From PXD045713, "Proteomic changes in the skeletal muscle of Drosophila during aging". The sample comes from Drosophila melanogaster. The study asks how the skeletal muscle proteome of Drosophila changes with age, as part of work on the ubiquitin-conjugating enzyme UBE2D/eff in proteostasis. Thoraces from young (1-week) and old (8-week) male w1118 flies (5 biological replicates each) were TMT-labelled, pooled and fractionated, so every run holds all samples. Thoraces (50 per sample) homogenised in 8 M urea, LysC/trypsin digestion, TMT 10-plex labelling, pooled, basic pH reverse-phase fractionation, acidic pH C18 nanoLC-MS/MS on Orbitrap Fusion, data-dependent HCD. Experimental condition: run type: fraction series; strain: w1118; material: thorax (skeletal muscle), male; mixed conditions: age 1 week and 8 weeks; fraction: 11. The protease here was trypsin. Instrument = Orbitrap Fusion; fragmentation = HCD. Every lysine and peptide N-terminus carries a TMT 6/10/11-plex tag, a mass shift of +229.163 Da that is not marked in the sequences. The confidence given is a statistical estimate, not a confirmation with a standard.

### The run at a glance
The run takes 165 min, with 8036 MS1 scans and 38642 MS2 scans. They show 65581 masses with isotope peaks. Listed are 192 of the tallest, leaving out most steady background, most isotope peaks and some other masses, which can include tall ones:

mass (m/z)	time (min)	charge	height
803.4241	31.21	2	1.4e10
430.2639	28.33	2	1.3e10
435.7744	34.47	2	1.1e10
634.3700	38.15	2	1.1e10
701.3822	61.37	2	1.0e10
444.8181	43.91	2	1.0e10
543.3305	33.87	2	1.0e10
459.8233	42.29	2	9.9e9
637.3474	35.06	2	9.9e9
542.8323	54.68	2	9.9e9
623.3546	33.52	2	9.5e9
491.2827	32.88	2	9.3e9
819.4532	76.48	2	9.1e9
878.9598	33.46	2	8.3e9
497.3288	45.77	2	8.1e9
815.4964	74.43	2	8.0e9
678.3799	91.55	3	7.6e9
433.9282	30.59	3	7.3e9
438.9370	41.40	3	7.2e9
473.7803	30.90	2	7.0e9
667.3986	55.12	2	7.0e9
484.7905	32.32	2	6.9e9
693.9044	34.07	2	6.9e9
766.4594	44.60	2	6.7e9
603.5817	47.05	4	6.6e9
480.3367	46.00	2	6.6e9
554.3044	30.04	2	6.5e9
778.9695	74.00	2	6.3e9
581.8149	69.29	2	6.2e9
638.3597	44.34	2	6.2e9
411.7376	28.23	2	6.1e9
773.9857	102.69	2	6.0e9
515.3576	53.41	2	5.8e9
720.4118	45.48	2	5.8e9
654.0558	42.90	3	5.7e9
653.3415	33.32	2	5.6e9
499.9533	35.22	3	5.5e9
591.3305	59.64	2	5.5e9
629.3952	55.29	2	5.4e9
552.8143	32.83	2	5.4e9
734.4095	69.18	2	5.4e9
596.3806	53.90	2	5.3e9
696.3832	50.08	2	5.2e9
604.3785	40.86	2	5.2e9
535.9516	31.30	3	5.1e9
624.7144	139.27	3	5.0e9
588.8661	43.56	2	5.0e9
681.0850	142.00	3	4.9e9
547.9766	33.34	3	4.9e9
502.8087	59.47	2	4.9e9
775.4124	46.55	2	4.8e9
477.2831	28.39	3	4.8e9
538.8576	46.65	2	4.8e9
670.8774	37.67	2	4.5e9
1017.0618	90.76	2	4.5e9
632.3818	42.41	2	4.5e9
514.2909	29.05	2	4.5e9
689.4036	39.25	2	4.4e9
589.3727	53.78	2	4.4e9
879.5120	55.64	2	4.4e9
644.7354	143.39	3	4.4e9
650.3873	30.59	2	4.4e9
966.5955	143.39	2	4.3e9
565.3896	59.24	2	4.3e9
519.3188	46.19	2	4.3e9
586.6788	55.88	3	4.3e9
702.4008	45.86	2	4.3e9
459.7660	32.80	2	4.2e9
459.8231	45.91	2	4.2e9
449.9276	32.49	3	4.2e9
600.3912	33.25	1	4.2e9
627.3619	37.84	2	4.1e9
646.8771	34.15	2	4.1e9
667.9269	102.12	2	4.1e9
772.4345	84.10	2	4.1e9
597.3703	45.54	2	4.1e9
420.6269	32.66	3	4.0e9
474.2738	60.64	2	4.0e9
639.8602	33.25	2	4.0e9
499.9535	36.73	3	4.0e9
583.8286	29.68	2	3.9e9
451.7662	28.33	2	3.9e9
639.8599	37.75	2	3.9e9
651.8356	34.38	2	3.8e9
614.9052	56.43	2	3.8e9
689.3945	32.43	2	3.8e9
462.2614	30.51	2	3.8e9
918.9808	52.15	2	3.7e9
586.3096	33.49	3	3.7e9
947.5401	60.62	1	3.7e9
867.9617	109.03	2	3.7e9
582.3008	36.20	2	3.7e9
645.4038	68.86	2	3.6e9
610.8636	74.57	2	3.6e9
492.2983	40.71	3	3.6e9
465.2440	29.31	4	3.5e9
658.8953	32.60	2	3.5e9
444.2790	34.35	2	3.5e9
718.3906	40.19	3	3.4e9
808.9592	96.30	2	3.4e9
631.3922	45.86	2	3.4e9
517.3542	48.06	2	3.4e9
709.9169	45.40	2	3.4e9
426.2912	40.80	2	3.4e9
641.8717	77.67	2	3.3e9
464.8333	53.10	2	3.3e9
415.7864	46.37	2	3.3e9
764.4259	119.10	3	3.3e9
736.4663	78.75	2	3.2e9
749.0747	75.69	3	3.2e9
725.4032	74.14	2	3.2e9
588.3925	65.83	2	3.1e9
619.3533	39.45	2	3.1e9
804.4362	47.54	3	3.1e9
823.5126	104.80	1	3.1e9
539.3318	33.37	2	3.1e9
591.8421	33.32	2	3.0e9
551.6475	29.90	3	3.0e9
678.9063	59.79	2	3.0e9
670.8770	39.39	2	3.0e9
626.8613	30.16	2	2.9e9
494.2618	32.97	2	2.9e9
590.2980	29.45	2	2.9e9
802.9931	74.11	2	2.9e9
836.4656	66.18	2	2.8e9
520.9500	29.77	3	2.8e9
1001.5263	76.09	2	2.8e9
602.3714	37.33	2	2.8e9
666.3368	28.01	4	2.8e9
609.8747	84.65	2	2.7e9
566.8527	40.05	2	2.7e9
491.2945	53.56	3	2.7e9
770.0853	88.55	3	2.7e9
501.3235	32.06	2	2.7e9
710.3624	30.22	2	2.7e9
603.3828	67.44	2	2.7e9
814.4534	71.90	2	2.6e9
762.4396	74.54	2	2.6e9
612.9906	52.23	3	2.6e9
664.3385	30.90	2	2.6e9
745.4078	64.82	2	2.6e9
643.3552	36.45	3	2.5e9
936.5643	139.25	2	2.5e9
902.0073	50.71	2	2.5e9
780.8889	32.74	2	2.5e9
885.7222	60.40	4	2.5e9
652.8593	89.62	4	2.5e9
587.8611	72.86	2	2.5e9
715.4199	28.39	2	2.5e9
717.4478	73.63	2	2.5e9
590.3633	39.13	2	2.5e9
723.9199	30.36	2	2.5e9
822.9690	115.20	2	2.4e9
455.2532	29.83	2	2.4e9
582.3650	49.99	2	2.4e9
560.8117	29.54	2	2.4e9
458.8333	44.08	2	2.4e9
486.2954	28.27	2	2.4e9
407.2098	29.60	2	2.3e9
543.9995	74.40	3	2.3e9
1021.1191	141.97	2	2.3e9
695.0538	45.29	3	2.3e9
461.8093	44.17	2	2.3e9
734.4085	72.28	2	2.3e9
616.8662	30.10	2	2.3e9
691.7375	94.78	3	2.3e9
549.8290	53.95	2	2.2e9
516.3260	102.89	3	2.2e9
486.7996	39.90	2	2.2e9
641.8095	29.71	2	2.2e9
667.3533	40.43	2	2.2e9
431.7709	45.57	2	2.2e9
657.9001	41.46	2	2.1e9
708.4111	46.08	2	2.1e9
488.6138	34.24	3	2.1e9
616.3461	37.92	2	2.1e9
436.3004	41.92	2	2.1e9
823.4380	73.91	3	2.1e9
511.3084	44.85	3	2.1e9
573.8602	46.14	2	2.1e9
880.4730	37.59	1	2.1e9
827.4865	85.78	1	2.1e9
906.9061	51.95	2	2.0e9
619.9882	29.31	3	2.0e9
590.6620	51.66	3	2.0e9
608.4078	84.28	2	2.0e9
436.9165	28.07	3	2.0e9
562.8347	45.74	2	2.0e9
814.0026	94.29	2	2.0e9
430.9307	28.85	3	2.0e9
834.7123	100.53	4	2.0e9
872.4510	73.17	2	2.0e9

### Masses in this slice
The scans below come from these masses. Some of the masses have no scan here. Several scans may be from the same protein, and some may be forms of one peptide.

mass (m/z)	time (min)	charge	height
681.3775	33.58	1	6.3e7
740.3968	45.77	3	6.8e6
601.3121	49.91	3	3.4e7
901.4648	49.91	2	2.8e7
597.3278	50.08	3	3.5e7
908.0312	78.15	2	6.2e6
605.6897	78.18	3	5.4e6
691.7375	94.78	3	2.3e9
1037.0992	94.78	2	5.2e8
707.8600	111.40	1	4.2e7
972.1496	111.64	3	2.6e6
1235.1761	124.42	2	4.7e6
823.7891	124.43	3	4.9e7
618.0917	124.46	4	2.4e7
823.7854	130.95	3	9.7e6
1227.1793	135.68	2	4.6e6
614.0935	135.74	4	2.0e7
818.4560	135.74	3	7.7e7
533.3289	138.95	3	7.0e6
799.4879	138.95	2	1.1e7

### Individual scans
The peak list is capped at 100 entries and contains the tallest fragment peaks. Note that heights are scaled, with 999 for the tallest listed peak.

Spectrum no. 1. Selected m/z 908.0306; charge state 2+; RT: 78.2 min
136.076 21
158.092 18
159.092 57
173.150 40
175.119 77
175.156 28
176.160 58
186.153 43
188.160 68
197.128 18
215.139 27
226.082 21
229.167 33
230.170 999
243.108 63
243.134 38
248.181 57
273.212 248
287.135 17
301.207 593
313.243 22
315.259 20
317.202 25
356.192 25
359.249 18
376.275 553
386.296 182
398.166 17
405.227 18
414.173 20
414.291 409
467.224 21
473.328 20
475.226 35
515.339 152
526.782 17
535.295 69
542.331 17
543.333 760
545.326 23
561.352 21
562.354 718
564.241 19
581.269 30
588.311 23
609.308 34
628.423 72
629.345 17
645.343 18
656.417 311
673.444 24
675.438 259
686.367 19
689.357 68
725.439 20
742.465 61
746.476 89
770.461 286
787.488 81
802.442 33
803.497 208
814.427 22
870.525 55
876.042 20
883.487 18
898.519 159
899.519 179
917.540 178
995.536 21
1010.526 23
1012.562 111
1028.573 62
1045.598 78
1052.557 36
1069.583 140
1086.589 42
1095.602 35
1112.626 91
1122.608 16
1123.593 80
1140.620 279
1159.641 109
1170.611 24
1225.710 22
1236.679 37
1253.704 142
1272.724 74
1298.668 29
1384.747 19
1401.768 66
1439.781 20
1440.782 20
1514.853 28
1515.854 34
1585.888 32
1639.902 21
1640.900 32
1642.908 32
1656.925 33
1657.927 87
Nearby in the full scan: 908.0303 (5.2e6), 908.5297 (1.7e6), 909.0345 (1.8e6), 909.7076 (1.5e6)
Peak identities: 376.275 (y1); 562.354 (y2); 675.438 (y3); 746.476 (y4); 803.497 (y5); 917.540 (y6); 1045.598 (y7); 1159.641 (y8); 1272.724 (y9); 1401.768 (y10); 1514.853 (y11); 301.207 (b1); 414.291 (b2); 543.333 (b3); 656.417 (b4); 770.461 (b5); 898.519 (b6); 1012.562 (b7); 1069.583 (b8); 1140.620 (b9); 1253.704 (b10); 1439.781 (b11); 359.249 (y1-NH3); 545.326 (y2-NH3); 1028.573 (y7-NH3); 1384.747 (y10-NH3); 995.536 (b7-NH3); 1052.557 (b8-NH3); 1122.608 (b9-H2O); 1123.593 (b9-NH3); 1236.679 (b10-NH3); 273.212 (a1); 386.296 (a2); 515.339 (a3); 628.423 (a4); 742.465 (a5); 870.525 (a6); 1112.626 (a9); 1225.710 (a10); 899.519 (p-NH3++); 215.139 (internal IE-CO); 243.108 (internal NQ); 243.134 (internal IE); 356.192 (internal LNQ); 414.173 (internal NQNG); 159.092 (imm W); 230.170 (cleaved tag); 1440.782 (b11 isotope); 1515.854 (y11 isotope)
Top candidate: AIELNQNGAIWK (0.99)

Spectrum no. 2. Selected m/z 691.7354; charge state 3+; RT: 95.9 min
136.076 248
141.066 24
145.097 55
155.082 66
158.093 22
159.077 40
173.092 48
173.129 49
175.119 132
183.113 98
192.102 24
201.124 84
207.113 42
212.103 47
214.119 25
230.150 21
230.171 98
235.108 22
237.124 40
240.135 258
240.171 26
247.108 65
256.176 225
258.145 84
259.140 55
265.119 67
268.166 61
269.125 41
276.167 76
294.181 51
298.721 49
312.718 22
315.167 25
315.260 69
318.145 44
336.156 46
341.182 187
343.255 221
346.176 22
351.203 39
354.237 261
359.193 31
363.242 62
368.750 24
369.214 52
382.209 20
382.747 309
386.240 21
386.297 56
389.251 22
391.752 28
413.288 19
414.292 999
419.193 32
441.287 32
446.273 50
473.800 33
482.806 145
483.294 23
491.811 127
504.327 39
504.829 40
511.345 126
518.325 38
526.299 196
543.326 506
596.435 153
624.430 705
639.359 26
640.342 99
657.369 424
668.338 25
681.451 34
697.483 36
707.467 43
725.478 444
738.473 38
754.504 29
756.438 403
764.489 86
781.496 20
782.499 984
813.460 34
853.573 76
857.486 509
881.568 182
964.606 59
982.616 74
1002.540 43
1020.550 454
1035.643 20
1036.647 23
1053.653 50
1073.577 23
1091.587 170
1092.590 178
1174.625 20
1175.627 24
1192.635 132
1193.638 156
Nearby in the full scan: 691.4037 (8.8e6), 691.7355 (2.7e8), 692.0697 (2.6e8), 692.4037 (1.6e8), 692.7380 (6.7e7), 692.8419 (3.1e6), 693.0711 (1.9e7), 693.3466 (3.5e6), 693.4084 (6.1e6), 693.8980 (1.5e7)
Peak identities: 175.119 (y1); 276.167 (y2); 389.251 (y3); 446.273 (y4); 543.326 (y5); 657.369 (y6); 756.438 (y7); 857.486 (y8); 1020.550 (y9); 1091.587 (y10); 1192.635 (y11); 343.255 (b1); 414.292 (b2); 511.345 (b3); 624.430 (b4); 725.478 (b5); 782.499 (b6); 881.568 (b7); 982.616 (b8); 1053.653 (b9); 158.093 (y1-NH3); 259.140 (y2-NH3); 526.299 (y5-NH3); 639.359 (y6-H2O); 640.342 (y6-NH3); 1002.540 (y9-H2O); 1073.577 (y10-H2O); 1174.625 (y11-H2O); 707.467 (b5-H2O); 764.489 (b6-H2O); 964.606 (b8-H2O); 1035.643 (b9-H2O); 315.260 (a1); 386.297 (a2); 596.435 (a4); 697.483 (a5); 754.504 (a6); 853.573 (a7); 141.066 (internal TG-H2O); 145.097 (internal TA-CO); 155.082 (internal PG); 159.077 (internal TG); 173.092 (internal TA); 173.129 (internal VT-CO); 183.113 (internal VT-H2O); 201.124 (internal VT); 207.113 (internal AY-CO); 212.103 (internal NP); 214.119 (internal VN); 235.108 (internal AY); 237.124 (internal YT-CO); 240.135 (internal TGV-H2O); 247.108 (internal YT-H2O); 258.145 (internal TGV); 265.119 (internal YT); 268.166 (internal PGI); 269.125 (internal NPG); 315.167 (internal TVN); 318.145 (internal TAY-H2O); 336.156 (internal TAY); 359.193 (internal TGVT); 369.214 (internal PITG); 382.209 (internal NPGI); 136.076 (imm Y); 230.171 (cleaved tag); 1036.647 (b9-H2O isotope); 1092.590 (y10 isotope); 1175.627 (y11-H2O isotope); 1193.638 (y11 isotope)
Top candidate: LAPITGVTAYTVNPGITR (0.99)

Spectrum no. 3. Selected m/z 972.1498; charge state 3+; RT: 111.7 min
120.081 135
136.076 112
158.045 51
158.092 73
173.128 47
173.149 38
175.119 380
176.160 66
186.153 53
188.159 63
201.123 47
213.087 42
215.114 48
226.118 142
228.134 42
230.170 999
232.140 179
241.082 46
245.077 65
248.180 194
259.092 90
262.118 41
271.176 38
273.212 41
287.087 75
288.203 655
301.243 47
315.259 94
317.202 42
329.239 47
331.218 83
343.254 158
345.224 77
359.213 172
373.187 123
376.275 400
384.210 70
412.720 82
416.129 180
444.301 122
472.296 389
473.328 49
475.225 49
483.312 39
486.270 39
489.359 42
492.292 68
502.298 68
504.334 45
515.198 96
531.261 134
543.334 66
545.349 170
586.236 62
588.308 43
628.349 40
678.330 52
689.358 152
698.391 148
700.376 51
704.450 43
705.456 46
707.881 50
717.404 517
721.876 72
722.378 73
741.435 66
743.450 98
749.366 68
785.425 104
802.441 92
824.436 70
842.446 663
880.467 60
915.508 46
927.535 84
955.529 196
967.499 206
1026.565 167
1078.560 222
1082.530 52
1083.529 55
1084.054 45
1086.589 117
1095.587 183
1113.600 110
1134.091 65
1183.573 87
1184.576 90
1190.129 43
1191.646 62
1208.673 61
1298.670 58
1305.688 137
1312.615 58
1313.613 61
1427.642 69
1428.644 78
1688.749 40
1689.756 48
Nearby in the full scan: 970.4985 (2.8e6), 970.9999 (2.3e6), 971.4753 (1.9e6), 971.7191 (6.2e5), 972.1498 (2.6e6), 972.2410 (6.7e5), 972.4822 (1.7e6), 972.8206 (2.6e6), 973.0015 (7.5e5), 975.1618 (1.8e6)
Peak identities: 175.119 (y1); 232.140 (y2); 345.224 (y3); 492.292 (y4); 717.404 (y6); 880.467 (y7); 967.499 (y8); 1082.530 (y9); 1183.573 (y10); 1312.615 (y11); 1427.642 (y12); 1688.749 (y14); 359.213 (b1); 472.296 (b2); 698.391 (b4); 785.425 (b5); 842.446 (b6); 955.529 (b7); 1026.565 (b8); 1113.600 (b9); 158.092 (y1-NH3); 215.114 (y2-NH3); 700.376 (y6-NH3); 824.436 (b6-H2O); 1095.587 (b9-H2O); 1208.673 (b10-H2O); 331.218 (a1); 444.301 (a2); 927.535 (a7); 373.187 (internal PQF); 486.270 (internal PQFI); 120.081 (imm F); 136.076 (imm Y); 230.170 (cleaved tag); 1083.529 (y9 isotope); 1184.576 (y10 isotope); 1313.613 (y11 isotope); 1428.644 (y12 isotope); 1689.756 (y14 isotope)
Top candidate: ELPESGIASINFDETDSYPQFIGR (0.99)

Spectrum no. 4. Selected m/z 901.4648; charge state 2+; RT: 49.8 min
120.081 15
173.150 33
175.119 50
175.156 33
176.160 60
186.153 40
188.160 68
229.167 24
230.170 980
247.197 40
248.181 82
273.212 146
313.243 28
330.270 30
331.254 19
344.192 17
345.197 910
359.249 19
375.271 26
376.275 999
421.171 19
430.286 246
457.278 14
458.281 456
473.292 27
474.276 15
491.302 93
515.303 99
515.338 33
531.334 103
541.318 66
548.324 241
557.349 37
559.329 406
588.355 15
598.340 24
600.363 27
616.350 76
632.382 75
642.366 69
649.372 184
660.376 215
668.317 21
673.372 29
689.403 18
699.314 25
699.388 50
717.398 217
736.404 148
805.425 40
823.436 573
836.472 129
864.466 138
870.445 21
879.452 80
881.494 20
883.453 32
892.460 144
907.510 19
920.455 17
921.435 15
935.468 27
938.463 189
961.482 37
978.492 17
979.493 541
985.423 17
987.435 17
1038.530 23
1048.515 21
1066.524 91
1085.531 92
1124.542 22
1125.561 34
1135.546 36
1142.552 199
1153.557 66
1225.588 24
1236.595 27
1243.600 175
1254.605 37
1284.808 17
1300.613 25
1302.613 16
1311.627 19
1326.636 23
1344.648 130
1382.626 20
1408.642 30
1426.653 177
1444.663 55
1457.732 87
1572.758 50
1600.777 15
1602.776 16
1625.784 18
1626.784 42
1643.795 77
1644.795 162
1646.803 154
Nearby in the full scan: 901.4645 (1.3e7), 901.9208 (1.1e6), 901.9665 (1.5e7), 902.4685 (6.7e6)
Peak identities: 376.275 (y1); 491.302 (y2); 548.324 (y3); 649.372 (y4); 736.404 (y5); 823.436 (y6); 938.463 (y7); 1085.531 (y8); 1142.552 (y9); 1243.600 (y10); 1344.648 (y11); 1457.732 (y12); 345.197 (b1); 458.281 (b2); 559.329 (b3); 660.376 (b4); 717.398 (b5); 864.466 (b6); 979.493 (b7); 1066.524 (b8); 1153.557 (b9); 1254.605 (b10); 1311.627 (b11); 1426.653 (b12); 359.249 (y1-NH3); 473.292 (y2-H2O); 474.276 (y2-NH3); 805.425 (y6-H2O); 920.455 (y7-H2O); 921.435 (y7-NH3); 1124.542 (y9-H2O); 1225.588 (y10-H2O); 1326.636 (y11-H2O); 541.318 (b3-H2O); 642.366 (b4-H2O); 699.388 (b5-H2O); 961.482 (b7-H2O); 1048.515 (b8-H2O); 1135.546 (b9-H2O); 1236.595 (b10-H2O); 1408.642 (b12-H2O); 430.286 (a2); 531.334 (a3); 632.382 (a4); 689.403 (a5); 836.472 (a6); 1038.530 (a8); 1125.561 (a9); 892.460 (p-H2O++); 421.171 (internal TGFD); 120.081 (imm F); 230.170 (cleaved tag)
Top candidate: DLTTGFDSSTGDK (0.99)

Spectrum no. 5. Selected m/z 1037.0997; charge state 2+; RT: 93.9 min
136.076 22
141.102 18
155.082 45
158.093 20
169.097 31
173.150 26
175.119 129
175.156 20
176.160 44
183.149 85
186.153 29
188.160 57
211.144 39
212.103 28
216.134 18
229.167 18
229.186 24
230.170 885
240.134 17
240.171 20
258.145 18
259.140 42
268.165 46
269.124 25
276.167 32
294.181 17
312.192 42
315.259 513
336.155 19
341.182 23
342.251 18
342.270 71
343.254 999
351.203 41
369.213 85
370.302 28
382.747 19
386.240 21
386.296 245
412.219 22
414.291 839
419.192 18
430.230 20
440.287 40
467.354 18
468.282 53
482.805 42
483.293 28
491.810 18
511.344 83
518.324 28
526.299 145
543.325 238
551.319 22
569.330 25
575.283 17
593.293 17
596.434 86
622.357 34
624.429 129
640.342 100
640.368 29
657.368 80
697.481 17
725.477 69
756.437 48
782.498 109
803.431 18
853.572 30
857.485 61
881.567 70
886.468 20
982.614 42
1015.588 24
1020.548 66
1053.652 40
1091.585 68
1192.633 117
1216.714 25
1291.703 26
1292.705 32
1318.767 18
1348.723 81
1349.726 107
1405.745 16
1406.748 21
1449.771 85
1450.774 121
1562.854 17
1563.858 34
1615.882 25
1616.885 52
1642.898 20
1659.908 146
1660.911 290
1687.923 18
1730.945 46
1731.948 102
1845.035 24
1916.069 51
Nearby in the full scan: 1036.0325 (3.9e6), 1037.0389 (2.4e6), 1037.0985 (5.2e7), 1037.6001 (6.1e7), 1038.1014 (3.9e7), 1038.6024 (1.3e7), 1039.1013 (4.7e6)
The same neutral mass as scan 2, in a different charge state, but 2 min earlier. The peaks in common include scan 2's y2, y5, y6, y7, y8, y9, y10 and y11.
Peak identities: 175.119 (y1); 276.167 (y2); 543.325 (y5); 657.368 (y6); 756.437 (y7); 857.485 (y8); 1020.548 (y9); 1091.585 (y10); 1192.633 (y11); 1291.703 (y12); 1348.723 (y13); 1449.771 (y14); 1562.854 (y15); 1659.908 (y16); 1730.945 (y17); 343.254 (b1); 414.291 (b2); 511.344 (b3); 624.429 (b4); 725.477 (b5); 782.498 (b6); 881.567 (b7); 982.614 (b8); 1053.652 (b9); 1216.714 (b10); 158.093 (y1-NH3); 259.140 (y2-NH3); 526.299 (y5-NH3); 640.342 (y6-NH3); 315.259 (a1); 386.296 (a2); 596.434 (a4); 697.481 (a5); 853.572 (a7); 141.102 (internal AP-CO); 155.082 (internal PG); 169.097 (internal AP); 183.149 (internal PI-CO); 211.144 (internal PI); 212.103 (internal NP); 240.134 (internal TGV-H2O); 258.145 (internal TGV); 268.165 (internal PGI); 269.124 (internal NPG); 294.181 (internal PIT-H2O); 312.192 (internal PIT); 336.155 (internal TAY); 369.213 (internal PITG); 412.219 (internal TVNP); 468.282 (internal PITGV); 569.330 (internal PITGVT); 136.076 (imm Y); 230.170 (cleaved tag); 1292.705 (y12 isotope); 1349.726 (y13 isotope); 1450.774 (y14 isotope); 1660.911 (y16 isotope)
Top candidate: LAPITGVTAYTVNPGITR (0.99)

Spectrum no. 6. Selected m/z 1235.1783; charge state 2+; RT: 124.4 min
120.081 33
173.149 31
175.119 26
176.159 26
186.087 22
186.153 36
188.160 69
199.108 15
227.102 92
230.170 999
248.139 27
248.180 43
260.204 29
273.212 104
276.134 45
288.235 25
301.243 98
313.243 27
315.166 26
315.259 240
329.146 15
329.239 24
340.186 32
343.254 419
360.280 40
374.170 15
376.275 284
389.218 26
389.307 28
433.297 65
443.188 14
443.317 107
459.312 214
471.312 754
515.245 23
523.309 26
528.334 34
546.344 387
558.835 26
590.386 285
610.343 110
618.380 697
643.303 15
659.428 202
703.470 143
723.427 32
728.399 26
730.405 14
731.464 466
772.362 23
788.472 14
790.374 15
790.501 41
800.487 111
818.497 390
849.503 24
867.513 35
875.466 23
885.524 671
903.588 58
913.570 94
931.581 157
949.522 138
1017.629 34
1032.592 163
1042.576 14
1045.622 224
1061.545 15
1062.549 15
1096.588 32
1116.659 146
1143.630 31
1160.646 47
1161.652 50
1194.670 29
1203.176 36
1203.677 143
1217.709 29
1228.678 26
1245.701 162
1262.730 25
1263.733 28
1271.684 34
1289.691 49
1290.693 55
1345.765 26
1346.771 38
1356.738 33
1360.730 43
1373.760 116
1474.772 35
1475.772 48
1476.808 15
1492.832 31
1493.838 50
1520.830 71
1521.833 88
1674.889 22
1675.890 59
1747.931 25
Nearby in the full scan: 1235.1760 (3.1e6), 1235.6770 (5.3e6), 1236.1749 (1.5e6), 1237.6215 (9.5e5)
Peak identities: 376.275 (y1); 523.309 (y2); 610.343 (y3); 723.427 (y4); 949.522 (y6); 1096.588 (y7); 343.254 (b1); 471.312 (b2); 618.380 (b3); 731.464 (b4); 818.497 (b5); 931.581 (b6); 1045.622 (b7); 1116.659 (b8); 1245.701 (b9); 1373.760 (b10); 1520.830 (b11); 459.312 (y2-CH4SO); 546.344 (y3-CH4SO); 659.428 (y4-CH4SO); 788.472 (y5-CH4SO); 885.524 (y6-CH4SO); 1032.592 (y7-CH4SO); 1160.646 (y8-CH4SO); 1289.691 (y9-CH4SO); 1360.730 (y10-CH4SO); 1474.772 (y11-CH4SO); 1674.889 (y13-CH4SO); 800.487 (b5-H2O); 913.570 (b6-H2O); 1228.678 (b9-NH3); 1356.738 (b10-NH3); 315.259 (a1); 443.317 (a2); 590.386 (a3); 703.470 (a4); 790.501 (a5); 903.588 (a6); 1017.629 (a7); 1217.709 (a9); 1345.765 (a10); 1492.832 (a11); 1203.176 (p-CH4SO++); 186.087 (internal NA); 199.108 (internal PE-CO); 227.102 (internal PE); 248.139 (internal QF-CO); 276.134 (internal QF); 315.166 (internal SLN); 329.146 (internal AEQ); 340.186 (internal PEI); 374.170 (internal FPE); 389.218 (internal QFI); 443.188 (internal NAEQ); 120.081 (imm F); 230.170 (cleaved tag); 1161.652 (y8-CH4SO isotope); 1290.693 (y9-CH4SO isotope); 1346.771 (a10 isotope); 1475.772 (y11-CH4SO isotope); 1493.838 (a11 isotope); 1521.833 (b11 isotope)
Top candidate: LQFISLNAEQFPEISM[Oxidation]K (0.99)

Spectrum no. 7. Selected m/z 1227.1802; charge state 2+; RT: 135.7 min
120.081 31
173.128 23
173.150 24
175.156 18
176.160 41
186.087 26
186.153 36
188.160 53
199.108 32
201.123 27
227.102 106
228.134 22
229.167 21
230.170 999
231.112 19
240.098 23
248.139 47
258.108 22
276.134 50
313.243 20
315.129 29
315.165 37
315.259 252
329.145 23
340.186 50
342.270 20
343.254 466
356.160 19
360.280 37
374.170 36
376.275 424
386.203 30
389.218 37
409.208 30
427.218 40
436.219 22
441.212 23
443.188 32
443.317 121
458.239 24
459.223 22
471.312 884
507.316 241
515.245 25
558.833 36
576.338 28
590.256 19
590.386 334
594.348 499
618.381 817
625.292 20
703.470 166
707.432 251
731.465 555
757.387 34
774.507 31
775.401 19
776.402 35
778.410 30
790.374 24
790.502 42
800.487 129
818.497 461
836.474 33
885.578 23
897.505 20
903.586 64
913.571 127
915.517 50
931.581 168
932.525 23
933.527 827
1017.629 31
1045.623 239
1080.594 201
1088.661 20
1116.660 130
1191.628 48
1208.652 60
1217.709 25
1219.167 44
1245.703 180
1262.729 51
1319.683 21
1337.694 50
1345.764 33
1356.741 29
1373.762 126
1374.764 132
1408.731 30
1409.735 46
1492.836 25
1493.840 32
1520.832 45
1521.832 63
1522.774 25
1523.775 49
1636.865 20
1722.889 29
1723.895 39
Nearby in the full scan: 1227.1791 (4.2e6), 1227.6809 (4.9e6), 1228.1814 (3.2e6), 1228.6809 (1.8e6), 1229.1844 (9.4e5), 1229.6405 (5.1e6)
Against scan 6, this peptide measures about 16.00 Da lighter. Shared peaks include scan 6's b5, b6, b7, b8, b9, b10, b11 and y1. Shifted by that mass: that scan's y2 to 507.316, y3 to 594.348, y4 to 707.432, y6 to 933.527, y7 to 1080.594.
Peak identities: 376.275 (y1); 507.316 (y2); 594.348 (y3); 707.432 (y4); 836.474 (y5); 933.527 (y6); 1080.594 (y7); 1208.652 (y8); 1337.694 (y9); 1408.731 (y10); 1522.774 (y11); 1722.889 (y13); 343.254 (b1); 471.312 (b2); 618.381 (b3); 731.465 (b4); 818.497 (b5); 931.581 (b6); 1045.623 (b7); 1116.660 (b8); 1245.703 (b9); 1373.762 (b10); 1520.832 (b11); 576.338 (y3-H2O); 915.517 (y6-H2O); 1191.628 (y8-NH3); 1319.683 (y9-H2O); 800.487 (b5-H2O); 913.571 (b6-H2O); 1356.741 (b10-NH3); 315.259 (a1); 443.317 (a2); 590.386 (a3); 703.470 (a4); 790.502 (a5); 903.586 (a6); 1017.629 (a7); 1088.661 (a8); 1217.709 (a9); 1345.764 (a10); 1492.836 (a11); 173.128 (internal IS-CO); 186.087 (internal NA); 199.108 (internal PE-CO); 201.123 (internal IS); 227.102 (internal PE); 228.134 (internal LN); 240.098 (internal EQ-H2O); 248.139 (internal QF-CO); 258.108 (internal EQ); 276.134 (internal QF); 315.129 (internal NAE); 315.165 (internal SLN); 329.145 (internal AEQ); 340.186 (internal PEI); 356.160 (internal FPE-H2O); 374.170 (internal FPE); 386.203 (internal SLNA); 389.218 (internal QFI); 427.218 (internal PEIS); 443.188 (internal NAEQ); 120.081 (imm F); 230.170 (cleaved tag); 1374.764 (b10 isotope); 1409.735 (y10 isotope); 1493.840 (a11 isotope); 1521.832 (b11 isotope); 1723.895 (y13 isotope)
Top candidate: LQFISLNAEQFPEISMK (0.99)

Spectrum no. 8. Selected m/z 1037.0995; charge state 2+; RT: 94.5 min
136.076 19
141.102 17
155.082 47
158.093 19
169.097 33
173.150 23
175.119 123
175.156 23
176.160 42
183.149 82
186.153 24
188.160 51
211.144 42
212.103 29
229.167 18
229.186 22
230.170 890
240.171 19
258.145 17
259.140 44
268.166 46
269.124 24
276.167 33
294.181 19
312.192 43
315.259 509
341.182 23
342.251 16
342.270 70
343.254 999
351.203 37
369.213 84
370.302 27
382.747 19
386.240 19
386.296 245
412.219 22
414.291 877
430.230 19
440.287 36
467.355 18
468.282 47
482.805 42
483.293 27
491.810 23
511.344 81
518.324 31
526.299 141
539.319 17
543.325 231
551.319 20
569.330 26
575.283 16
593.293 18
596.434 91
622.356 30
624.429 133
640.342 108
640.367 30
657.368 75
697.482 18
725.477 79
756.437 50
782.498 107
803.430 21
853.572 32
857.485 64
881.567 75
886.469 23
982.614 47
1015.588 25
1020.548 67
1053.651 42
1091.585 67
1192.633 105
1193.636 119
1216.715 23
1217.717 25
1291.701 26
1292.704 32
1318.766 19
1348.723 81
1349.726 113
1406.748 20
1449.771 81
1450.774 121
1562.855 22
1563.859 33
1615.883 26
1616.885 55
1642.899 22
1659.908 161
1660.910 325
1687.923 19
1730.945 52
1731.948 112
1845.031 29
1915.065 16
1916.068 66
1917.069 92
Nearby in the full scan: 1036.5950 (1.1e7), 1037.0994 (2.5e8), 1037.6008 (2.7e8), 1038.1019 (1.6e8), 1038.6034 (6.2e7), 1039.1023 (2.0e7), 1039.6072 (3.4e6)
Same neutral mass as scan 2, at another charge. Recurring here: that scan's y2, y5, y6, y7, y8, y9, y10 and y11.
Peak identities: 175.119 (y1); 276.167 (y2); 543.325 (y5); 657.368 (y6); 756.437 (y7); 857.485 (y8); 1020.548 (y9); 1091.585 (y10); 1192.633 (y11); 1291.701 (y12); 1348.723 (y13); 1449.771 (y14); 1562.855 (y15); 1659.908 (y16); 1730.945 (y17); 343.254 (b1); 414.291 (b2); 511.344 (b3); 624.429 (b4); 725.477 (b5); 782.498 (b6); 881.567 (b7); 982.614 (b8); 1053.651 (b9); 1216.715 (b10); 158.093 (y1-NH3); 259.140 (y2-NH3); 526.299 (y5-NH3); 640.342 (y6-NH3); 315.259 (a1); 386.296 (a2); 596.434 (a4); 697.482 (a5); 853.572 (a7); 141.102 (internal AP-CO); 155.082 (internal PG); 169.097 (internal AP); 183.149 (internal PI-CO); 211.144 (internal PI); 212.103 (internal NP); 258.145 (internal TGV); 268.166 (internal PGI); 269.124 (internal NPG); 294.181 (internal PIT-H2O); 312.192 (internal PIT); 369.213 (internal PITG); 412.219 (internal TVNP); 468.282 (internal PITGV); 569.330 (internal PITGVT); 136.076 (imm Y); 230.170 (cleaved tag); 1193.636 (y11 isotope); 1217.717 (b10 isotope); 1292.704 (y12 isotope); 1349.726 (y13 isotope); 1450.774 (y14 isotope); 1563.859 (y15 isotope)
Top candidate: LAPITGVTAYTVNPGITR (0.99)

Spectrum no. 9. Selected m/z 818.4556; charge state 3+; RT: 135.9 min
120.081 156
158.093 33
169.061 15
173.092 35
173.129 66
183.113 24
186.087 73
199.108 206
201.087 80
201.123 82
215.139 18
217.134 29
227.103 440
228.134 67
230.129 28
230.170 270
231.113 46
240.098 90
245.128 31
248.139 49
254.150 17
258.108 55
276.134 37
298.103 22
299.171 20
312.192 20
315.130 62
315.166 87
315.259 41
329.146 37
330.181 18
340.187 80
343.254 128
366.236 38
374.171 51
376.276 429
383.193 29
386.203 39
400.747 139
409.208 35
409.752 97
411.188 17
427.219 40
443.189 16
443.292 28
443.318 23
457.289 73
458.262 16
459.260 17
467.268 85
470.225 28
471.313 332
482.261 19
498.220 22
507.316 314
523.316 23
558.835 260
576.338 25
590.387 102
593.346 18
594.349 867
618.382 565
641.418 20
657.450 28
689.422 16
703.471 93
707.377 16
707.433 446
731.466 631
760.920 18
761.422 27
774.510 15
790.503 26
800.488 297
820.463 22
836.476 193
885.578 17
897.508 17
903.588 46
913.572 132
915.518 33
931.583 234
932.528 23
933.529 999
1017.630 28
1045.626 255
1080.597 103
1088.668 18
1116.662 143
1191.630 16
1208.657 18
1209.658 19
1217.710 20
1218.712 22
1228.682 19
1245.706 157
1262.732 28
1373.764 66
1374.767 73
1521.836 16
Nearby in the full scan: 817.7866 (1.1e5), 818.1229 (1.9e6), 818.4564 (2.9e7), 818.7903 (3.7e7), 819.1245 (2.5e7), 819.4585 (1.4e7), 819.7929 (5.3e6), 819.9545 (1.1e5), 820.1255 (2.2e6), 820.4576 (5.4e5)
The same neutral mass as scan 7, in a different charge state and at about the same time. The peaks in common include that scan's y1, y2, y3, y4, y5, y6, y7 and y8.
Peak identities: 376.276 (y1); 507.316 (y2); 594.349 (y3); 707.433 (y4); 836.476 (y5); 933.529 (y6); 467.268 (y6++); 1080.597 (y7); 1208.657 (y8); 343.254 (b1); 471.313 (b2); 618.382 (b3); 731.466 (b4); 931.583 (b6); 1045.626 (b7); 1116.662 (b8); 1245.706 (b9); 1373.764 (b10); 576.338 (y3-H2O); 689.422 (y4-H2O); 915.518 (y6-H2O); 458.262 (y6-H2O++); 1191.630 (y8-NH3); 800.488 (b5-H2O); 913.572 (b6-H2O); 1228.682 (b9-NH3); 315.259 (a1); 443.318 (a2); 590.387 (a3); 703.471 (a4); 903.588 (a6); 1017.630 (a7); 1088.668 (a8); 1217.710 (a9); 158.093 (internal NA-CO); 173.092 (internal AE-CO); 173.129 (internal IS-CO); 183.113 (internal IS-H2O); 186.087 (internal NA); 199.108 (internal PE-CO); 201.087 (internal AE); 201.123 (internal IS); 217.134 (internal FP-CO); 227.103 (internal PE); 228.134 (internal LN); 240.098 (internal EQ-H2O); 245.128 (internal FP); 248.139 (internal QF-CO); 258.108 (internal EQ); 276.134 (internal QF); 299.171 (internal LNA); 315.130 (internal NAE); 315.166 (internal SLN); 329.146 (internal AEQ); 340.187 (internal PEI); 374.171 (internal FPE); 386.203 (internal SLNA); 427.219 (internal PEIS); 443.189 (internal NAEQ); 120.081 (imm F); 230.170 (cleaved tag); 1209.658 (y8 isotope); 1218.712 (a9 isotope); 1374.767 (b10 isotope)
Top candidate: LQFISLNAEQFPEISMK (0.99)

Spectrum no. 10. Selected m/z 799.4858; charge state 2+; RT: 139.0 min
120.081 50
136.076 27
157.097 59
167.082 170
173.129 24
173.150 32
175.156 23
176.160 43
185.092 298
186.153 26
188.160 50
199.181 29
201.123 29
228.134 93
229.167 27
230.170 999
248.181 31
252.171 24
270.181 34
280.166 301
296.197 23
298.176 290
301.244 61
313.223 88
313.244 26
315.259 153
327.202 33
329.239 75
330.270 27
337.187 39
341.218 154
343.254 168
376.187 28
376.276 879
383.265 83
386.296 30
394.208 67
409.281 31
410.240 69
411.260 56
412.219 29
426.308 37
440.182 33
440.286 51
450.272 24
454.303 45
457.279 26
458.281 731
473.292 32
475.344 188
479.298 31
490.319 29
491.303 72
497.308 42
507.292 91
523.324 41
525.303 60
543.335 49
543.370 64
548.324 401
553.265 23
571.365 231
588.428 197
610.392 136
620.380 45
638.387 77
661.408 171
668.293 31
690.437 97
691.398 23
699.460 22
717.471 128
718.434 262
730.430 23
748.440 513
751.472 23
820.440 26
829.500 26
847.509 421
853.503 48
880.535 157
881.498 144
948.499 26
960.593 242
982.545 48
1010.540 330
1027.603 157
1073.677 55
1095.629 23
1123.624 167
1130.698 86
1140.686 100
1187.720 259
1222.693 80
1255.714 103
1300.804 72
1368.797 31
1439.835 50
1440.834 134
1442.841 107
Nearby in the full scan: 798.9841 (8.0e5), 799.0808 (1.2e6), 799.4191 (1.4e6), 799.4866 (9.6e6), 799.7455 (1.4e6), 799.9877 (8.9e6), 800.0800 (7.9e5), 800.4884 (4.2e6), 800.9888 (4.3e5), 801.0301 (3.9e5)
Peak identities: 376.276 (y1); 475.344 (y2); 588.428 (y3); 717.471 (y4); 880.535 (y5); 1027.603 (y6); 1140.686 (y7); 1255.714 (y8); 343.254 (b1); 458.281 (b2); 571.365 (b3); 718.434 (b4); 881.498 (b5); 1010.540 (b6); 1123.624 (b7); 1222.693 (b8); 699.460 (y4-H2O); 315.259 (a1); 543.370 (a3); 690.437 (a4); 853.503 (a5); 982.545 (a6); 1095.629 (a7); 376.187 (internal DIF); 440.182 (internal FYE); 553.265 (internal IFYE); 120.081 (imm F); 136.076 (imm Y); 230.170 (cleaved tag)
Top candidate: IDIFYELVK (0.99)

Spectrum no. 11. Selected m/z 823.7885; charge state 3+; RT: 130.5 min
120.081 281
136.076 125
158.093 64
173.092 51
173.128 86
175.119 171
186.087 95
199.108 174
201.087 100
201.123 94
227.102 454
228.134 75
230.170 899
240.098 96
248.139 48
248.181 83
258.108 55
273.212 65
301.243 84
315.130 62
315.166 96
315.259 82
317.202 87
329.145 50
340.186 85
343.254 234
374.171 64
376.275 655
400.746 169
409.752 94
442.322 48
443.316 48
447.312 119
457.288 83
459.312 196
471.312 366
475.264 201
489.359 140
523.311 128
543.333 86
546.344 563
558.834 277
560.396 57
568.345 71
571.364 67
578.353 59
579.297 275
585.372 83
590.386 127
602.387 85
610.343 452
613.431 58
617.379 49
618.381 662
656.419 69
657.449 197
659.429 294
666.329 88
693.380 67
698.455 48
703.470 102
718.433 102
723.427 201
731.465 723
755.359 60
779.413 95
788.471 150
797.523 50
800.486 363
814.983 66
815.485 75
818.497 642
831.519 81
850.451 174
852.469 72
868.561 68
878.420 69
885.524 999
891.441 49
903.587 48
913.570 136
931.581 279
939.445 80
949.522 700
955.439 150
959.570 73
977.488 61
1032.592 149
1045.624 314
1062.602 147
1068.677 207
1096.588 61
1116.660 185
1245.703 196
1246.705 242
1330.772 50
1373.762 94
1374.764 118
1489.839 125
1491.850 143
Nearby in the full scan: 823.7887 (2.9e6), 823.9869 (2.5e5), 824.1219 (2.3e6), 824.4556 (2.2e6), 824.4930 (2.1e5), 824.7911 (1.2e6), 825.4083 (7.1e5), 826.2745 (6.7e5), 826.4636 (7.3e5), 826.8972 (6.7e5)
The same neutral mass as scan 6, in a different charge state, but 6 min later. Recurring here: scan 6's b9, b10, y1, y2, y3, y4, y6 and y7.
Peak identities: 376.275 (y1); 523.311 (y2); 610.343 (y3); 723.427 (y4); 852.469 (y5); 949.522 (y6); 475.264 (y6++); 1096.588 (y7); 343.254 (b1); 471.312 (b2); 618.381 (b3); 731.465 (b4); 818.497 (b5); 931.581 (b6); 1045.624 (b7); 1116.660 (b8); 1245.703 (b9); 1373.762 (b10); 459.312 (y2-CH4SO); 546.344 (y3-CH4SO); 659.429 (y4-CH4SO); 788.471 (y5-CH4SO); 885.524 (y6-CH4SO); 1032.592 (y7-CH4SO); 800.486 (b5-H2O); 913.570 (b6-H2O); 315.259 (a1); 443.316 (a2); 590.386 (a3); 703.470 (a4); 903.587 (a6); 158.093 (internal NA-CO); 173.092 (internal AE-CO); 173.128 (internal IS-CO); 186.087 (internal NA); 199.108 (internal PE-CO); 201.087 (internal AE); 201.123 (internal IS); 227.102 (internal PE); 228.134 (internal LN); 240.098 (internal EQ-H2O); 258.108 (internal EQ); 315.130 (internal NAE); 315.166 (internal SLN); 329.145 (internal AEQ); 340.186 (internal PEI); 374.171 (internal FPE); 120.081 (imm F); 230.170 (cleaved tag); 1246.705 (b9 isotope); 1374.764 (b10 isotope)
Top candidate: LQFISLNAEQFPEISM[Oxidation]K (0.99)

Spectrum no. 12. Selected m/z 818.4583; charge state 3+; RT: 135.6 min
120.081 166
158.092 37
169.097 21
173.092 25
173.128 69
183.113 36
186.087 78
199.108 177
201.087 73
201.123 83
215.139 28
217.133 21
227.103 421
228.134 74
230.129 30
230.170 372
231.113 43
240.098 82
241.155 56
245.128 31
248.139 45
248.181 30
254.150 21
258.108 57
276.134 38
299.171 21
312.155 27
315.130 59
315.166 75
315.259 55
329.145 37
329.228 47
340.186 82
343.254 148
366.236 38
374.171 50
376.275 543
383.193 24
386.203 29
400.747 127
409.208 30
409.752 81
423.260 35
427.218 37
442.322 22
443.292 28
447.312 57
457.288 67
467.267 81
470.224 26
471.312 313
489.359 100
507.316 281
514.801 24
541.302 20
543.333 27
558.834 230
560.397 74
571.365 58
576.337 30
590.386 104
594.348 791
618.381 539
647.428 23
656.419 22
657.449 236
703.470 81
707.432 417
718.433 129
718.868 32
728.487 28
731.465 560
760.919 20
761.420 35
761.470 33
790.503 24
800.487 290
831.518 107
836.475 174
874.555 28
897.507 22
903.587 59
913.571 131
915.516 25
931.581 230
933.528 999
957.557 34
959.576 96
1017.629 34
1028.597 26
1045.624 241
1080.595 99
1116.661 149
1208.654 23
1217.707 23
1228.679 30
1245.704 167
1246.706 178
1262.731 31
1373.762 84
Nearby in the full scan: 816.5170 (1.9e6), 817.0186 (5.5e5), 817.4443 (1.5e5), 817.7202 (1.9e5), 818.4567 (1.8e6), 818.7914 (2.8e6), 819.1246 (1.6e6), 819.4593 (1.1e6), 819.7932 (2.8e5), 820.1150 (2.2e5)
Same neutral mass as scan 7, in a different charge state and at about the same time. The peaks in common include scan 7's y1, y2, y3, y4, y5, y6, y7 and y8.
Peak identities: 376.275 (y1); 507.316 (y2); 594.348 (y3); 707.432 (y4); 836.475 (y5); 933.528 (y6); 467.267 (y6++); 1080.595 (y7); 1208.654 (y8); 343.254 (b1); 471.312 (b2); 618.381 (b3); 731.465 (b4); 931.581 (b6); 1045.624 (b7); 1116.661 (b8); 1245.704 (b9); 1373.762 (b10); 576.337 (y3-H2O); 915.516 (y6-H2O); 800.487 (b5-H2O); 913.571 (b6-H2O); 1028.597 (b7-NH3); 1228.679 (b9-NH3); 315.259 (a1); 590.386 (a3); 703.470 (a4); 903.587 (a6); 1017.629 (a7); 1217.707 (a9); 158.092 (internal NA-CO); 173.092 (internal AE-CO); 173.128 (internal IS-CO); 183.113 (internal IS-H2O); 186.087 (internal NA); 199.108 (internal PE-CO); 201.087 (internal AE); 201.123 (internal IS); 217.133 (internal FP-CO); 227.103 (internal PE); 228.134 (internal LN); 240.098 (internal EQ-H2O); 245.128 (internal FP); 248.139 (internal QF-CO); 258.108 (internal EQ); 276.134 (internal QF); 299.171 (internal LNA); 315.130 (internal NAE); 315.166 (internal SLN); 329.145 (internal AEQ); 340.186 (internal PEI); 374.171 (internal FPE); 386.203 (internal SLNA); 427.218 (internal PEIS); 120.081 (imm F); 230.170 (cleaved tag); 1246.706 (b9 isotope)
Top candidate: LQFISLNAEQFPEISMK (0.99)

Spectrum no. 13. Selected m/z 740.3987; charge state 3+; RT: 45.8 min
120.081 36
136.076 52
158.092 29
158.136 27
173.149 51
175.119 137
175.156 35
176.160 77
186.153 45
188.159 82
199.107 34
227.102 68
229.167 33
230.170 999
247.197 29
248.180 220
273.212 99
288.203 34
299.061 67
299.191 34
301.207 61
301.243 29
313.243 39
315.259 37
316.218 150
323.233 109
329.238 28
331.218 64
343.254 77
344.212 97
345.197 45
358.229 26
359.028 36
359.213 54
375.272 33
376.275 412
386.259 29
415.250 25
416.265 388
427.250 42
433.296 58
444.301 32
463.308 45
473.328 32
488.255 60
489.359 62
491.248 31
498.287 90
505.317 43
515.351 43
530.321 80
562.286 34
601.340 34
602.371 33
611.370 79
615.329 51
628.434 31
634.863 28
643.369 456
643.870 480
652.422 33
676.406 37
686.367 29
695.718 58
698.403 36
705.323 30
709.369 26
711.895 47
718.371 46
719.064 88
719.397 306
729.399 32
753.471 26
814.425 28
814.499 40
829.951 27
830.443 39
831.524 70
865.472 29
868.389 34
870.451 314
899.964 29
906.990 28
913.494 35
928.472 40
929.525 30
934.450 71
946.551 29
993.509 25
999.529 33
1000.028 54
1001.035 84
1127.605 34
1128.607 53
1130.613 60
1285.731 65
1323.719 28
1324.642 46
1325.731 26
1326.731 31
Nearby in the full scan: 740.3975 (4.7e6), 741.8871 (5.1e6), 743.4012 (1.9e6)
Peak identities: 376.275 (y1); 323.233 (y3++); 831.524 (y5); 416.265 (y5++); 946.551 (y6); 530.321 (y7++); 1285.731 (y9); 643.369 (y9++); 729.399 (y11++); 344.212 (b1); 491.248 (b2); 562.286 (b3); 934.450 (b7); 515.351 (y2-NH3); 628.434 (y3-NH3); 814.499 (y5-NH3); 929.525 (y6-NH3); 427.250 (b2-CH4SO); 498.287 (b3-CH4SO); 611.370 (b4-CH4SO); 698.403 (b5-CH4SO); 870.451 (b7-CH4SO); 316.218 (a1); 719.064 (p-CH4SO+++); 230.170 (cleaved tag); 643.870 (y9++ isotope)
Top candidate: NM[Oxidation]ALSGDPELDGEIRK (0.90)

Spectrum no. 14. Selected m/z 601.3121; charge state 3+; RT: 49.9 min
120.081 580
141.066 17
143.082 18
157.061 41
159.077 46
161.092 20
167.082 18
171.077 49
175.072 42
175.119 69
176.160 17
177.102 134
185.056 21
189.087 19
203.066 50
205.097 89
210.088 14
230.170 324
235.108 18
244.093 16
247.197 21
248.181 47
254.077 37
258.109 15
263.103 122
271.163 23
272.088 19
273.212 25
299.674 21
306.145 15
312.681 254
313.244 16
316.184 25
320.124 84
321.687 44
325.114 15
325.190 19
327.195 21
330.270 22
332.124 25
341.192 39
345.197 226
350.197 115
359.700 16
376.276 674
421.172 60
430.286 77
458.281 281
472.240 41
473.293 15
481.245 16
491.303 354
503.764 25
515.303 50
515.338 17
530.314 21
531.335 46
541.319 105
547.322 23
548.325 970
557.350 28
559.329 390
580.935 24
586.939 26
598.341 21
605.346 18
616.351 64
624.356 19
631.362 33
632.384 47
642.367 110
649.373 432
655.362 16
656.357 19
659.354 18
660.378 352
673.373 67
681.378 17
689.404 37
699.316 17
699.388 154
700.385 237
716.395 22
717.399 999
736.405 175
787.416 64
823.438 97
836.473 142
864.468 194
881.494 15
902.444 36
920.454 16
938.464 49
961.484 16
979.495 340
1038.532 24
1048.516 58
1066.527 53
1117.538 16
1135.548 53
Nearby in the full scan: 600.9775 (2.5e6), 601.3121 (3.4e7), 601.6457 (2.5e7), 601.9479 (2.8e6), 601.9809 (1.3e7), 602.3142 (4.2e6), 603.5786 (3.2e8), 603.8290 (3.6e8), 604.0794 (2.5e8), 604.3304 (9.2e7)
Same neutral mass as scan 4, at another charge and at about the same time. The peaks in common include that scan's b8, y1, y2, y3, y4, y5, y6 and y7.
Peak identities: 376.276 (y1); 491.303 (y2); 548.325 (y3); 649.373 (y4); 325.190 (y4++); 736.405 (y5); 823.438 (y6); 938.464 (y7); 345.197 (b1); 458.281 (b2); 559.329 (b3); 660.378 (b4); 717.399 (b5); 864.468 (b6); 979.495 (b7); 1066.527 (b8); 473.293 (y2-H2O); 530.314 (y3-H2O); 631.362 (y4-H2O); 316.184 (y4-H2O++); 359.700 (y5-H2O++); 920.454 (y7-H2O); 541.319 (b3-H2O); 642.367 (b4-H2O); 699.388 (b5-H2O); 961.484 (b7-H2O); 1048.516 (b8-H2O); 1135.548 (b9-H2O); 430.286 (a2); 531.335 (a3); 632.384 (a4); 689.404 (a5); 836.473 (a6); 1038.532 (a8); 141.066 (internal TG-H2O); 157.061 (internal SS-H2O); 159.077 (internal TG); 161.092 (internal ST-CO); 171.077 (internal ST-H2O); 175.072 (internal SS); 177.102 (internal GF-CO); 185.056 (internal DS-H2O); 189.087 (internal ST); 203.066 (internal DS); 205.097 (internal GF); 235.108 (internal FD-CO); 263.103 (internal FD); 306.145 (internal TGF); 320.124 (internal GFD); 421.172 (internal TGFD); 120.081 (imm F); 230.170 (cleaved tag)
Top candidate: DLTTGFDSSTGDK (0.99)

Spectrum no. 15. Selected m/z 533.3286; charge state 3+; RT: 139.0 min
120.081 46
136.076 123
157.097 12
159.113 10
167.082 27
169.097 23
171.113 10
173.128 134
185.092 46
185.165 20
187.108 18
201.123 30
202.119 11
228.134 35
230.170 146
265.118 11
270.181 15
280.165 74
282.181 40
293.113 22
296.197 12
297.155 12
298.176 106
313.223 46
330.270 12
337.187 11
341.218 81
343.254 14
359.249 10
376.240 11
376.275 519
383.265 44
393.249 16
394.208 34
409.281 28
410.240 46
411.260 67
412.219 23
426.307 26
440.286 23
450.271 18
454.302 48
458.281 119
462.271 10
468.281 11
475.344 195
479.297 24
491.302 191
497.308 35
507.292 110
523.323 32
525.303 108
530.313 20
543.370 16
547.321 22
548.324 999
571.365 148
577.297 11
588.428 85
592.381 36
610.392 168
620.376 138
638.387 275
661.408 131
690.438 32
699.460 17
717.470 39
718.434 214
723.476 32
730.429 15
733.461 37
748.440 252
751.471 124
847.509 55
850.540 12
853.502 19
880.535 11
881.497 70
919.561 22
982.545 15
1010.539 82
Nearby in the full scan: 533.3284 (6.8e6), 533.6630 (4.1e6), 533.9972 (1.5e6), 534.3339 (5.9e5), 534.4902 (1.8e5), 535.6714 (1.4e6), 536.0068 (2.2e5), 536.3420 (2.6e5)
Same neutral mass as scan 10, at another charge and at about the same time. Shared peaks include that scan's b4, b5, b6, y1, y2, y3, y4 and y5.
Peak identities: 376.275 (y1); 475.344 (y2); 588.428 (y3); 717.470 (y4); 880.535 (y5); 343.254 (b1); 458.281 (b2); 571.365 (b3); 718.434 (b4); 881.497 (b5); 1010.539 (b6); 359.249 (y1-NH3); 699.460 (y4-H2O); 543.370 (a3); 690.438 (a4); 853.502 (a5); 982.545 (a6); 120.081 (imm F); 136.076 (imm Y); 230.170 (cleaved tag)
Top candidate: IDIFYELVK (0.90)

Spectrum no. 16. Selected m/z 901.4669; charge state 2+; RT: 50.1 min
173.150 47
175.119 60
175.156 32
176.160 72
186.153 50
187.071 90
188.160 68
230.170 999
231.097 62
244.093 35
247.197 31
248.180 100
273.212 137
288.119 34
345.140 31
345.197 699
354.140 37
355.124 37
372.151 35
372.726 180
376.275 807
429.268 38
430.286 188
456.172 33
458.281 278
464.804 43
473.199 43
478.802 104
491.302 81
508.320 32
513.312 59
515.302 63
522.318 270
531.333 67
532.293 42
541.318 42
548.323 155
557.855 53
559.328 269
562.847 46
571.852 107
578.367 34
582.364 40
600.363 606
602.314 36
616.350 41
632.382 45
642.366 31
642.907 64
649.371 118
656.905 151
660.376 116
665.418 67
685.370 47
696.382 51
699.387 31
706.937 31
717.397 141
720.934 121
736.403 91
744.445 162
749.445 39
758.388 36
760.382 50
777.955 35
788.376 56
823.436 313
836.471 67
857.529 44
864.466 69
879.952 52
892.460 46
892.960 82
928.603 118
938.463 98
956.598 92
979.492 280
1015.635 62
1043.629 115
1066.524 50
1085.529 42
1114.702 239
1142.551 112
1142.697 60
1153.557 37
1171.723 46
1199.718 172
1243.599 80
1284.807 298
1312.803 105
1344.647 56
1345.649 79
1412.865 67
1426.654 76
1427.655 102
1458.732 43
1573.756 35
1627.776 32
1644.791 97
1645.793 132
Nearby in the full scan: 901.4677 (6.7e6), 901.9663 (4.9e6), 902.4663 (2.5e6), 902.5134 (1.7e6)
Same precursor as scan 4 and at about the same time. Recurring here: scan 4's y4, y5, y6, y7, y8, y9, y10 and y11.
Peak identities: 376.275 (y1); 491.302 (y2); 548.323 (y3); 649.371 (y4); 736.403 (y5); 823.436 (y6); 938.463 (y7); 1085.529 (y8); 1142.551 (y9); 1243.599 (y10); 1344.647 (y11); 345.197 (b1); 458.281 (b2); 559.328 (b3); 660.376 (b4); 717.397 (b5); 864.466 (b6); 979.492 (b7); 1066.524 (b8); 1153.557 (b9); 1426.654 (b12); 541.318 (b3-H2O); 642.366 (b4-H2O); 699.387 (b5-H2O); 430.286 (a2); 531.333 (a3); 632.382 (a4); 836.471 (a6); 892.460 (p-H2O++); 230.170 (cleaved tag); 892.960 (p-H2O++ isotope); 1345.649 (y11 isotope); 1427.655 (b12 isotope)
Top candidate: DLTTGFDSSTGDK (0.99)

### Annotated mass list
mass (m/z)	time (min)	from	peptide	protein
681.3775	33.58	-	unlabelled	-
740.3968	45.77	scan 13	NM[Oxidation]ALSGDPELDGEIRK	Pgm2a
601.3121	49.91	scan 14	DLTTGFDSSTGDK	Pgm2a
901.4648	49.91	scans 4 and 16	DLTTGFDSSTGDK	Pgm2a
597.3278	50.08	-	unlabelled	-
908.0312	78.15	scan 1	AIELNQNGAIWK	Adh
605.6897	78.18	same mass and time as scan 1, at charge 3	AIELNQNGAIWK	Adh
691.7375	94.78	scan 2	LAPITGVTAYTVNPGITR	Adh
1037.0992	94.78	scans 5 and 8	LAPITGVTAYTVNPGITR	Adh
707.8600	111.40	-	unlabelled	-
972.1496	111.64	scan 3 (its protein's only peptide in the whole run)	ELPESGIASINFDETDSYPQFIGR	HPS4 (rests on one peptide)
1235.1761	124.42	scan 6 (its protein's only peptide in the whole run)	LQFISLNAEQFPEISM[Oxidation]K	Grx3 (rests on one peptide)
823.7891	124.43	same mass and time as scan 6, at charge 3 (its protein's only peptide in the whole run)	LQFISLNAEQFPEISM[Oxidation]K	Grx3 (rests on one peptide)
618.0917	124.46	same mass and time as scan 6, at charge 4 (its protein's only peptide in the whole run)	LQFISLNAEQFPEISM[Oxidation]K	Grx3 (rests on one peptide)
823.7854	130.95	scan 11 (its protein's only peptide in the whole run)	LQFISLNAEQFPEISM[Oxidation]K	Grx3 (rests on one peptide)
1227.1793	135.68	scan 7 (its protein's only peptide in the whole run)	LQFISLNAEQFPEISMK	Grx3 (rests on one peptide)
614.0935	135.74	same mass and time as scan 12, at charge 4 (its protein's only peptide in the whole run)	LQFISLNAEQFPEISMK	Grx3 (rests on one peptide)
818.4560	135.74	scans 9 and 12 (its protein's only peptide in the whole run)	LQFISLNAEQFPEISMK	Grx3 (rests on one peptide)
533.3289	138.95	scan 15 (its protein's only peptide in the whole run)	IDIFYELVK	eIF5 (rests on one peptide)
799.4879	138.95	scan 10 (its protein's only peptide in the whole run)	IDIFYELVK	eIF5 (rests on one peptide)

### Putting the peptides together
- Scans 1, 2, 5 and 8: 2 peptides of Alcohol dehydrogenase (Adh, P00334). These scans cover residues 170-187 and 226-237 of its 256 residues.
- Scans 4, 13, 14 and 16: 2 peptides of AT28824p (Pgm2a, Q86NU8). These scans cover residues 33-48 and 550-562 of its 642 residues.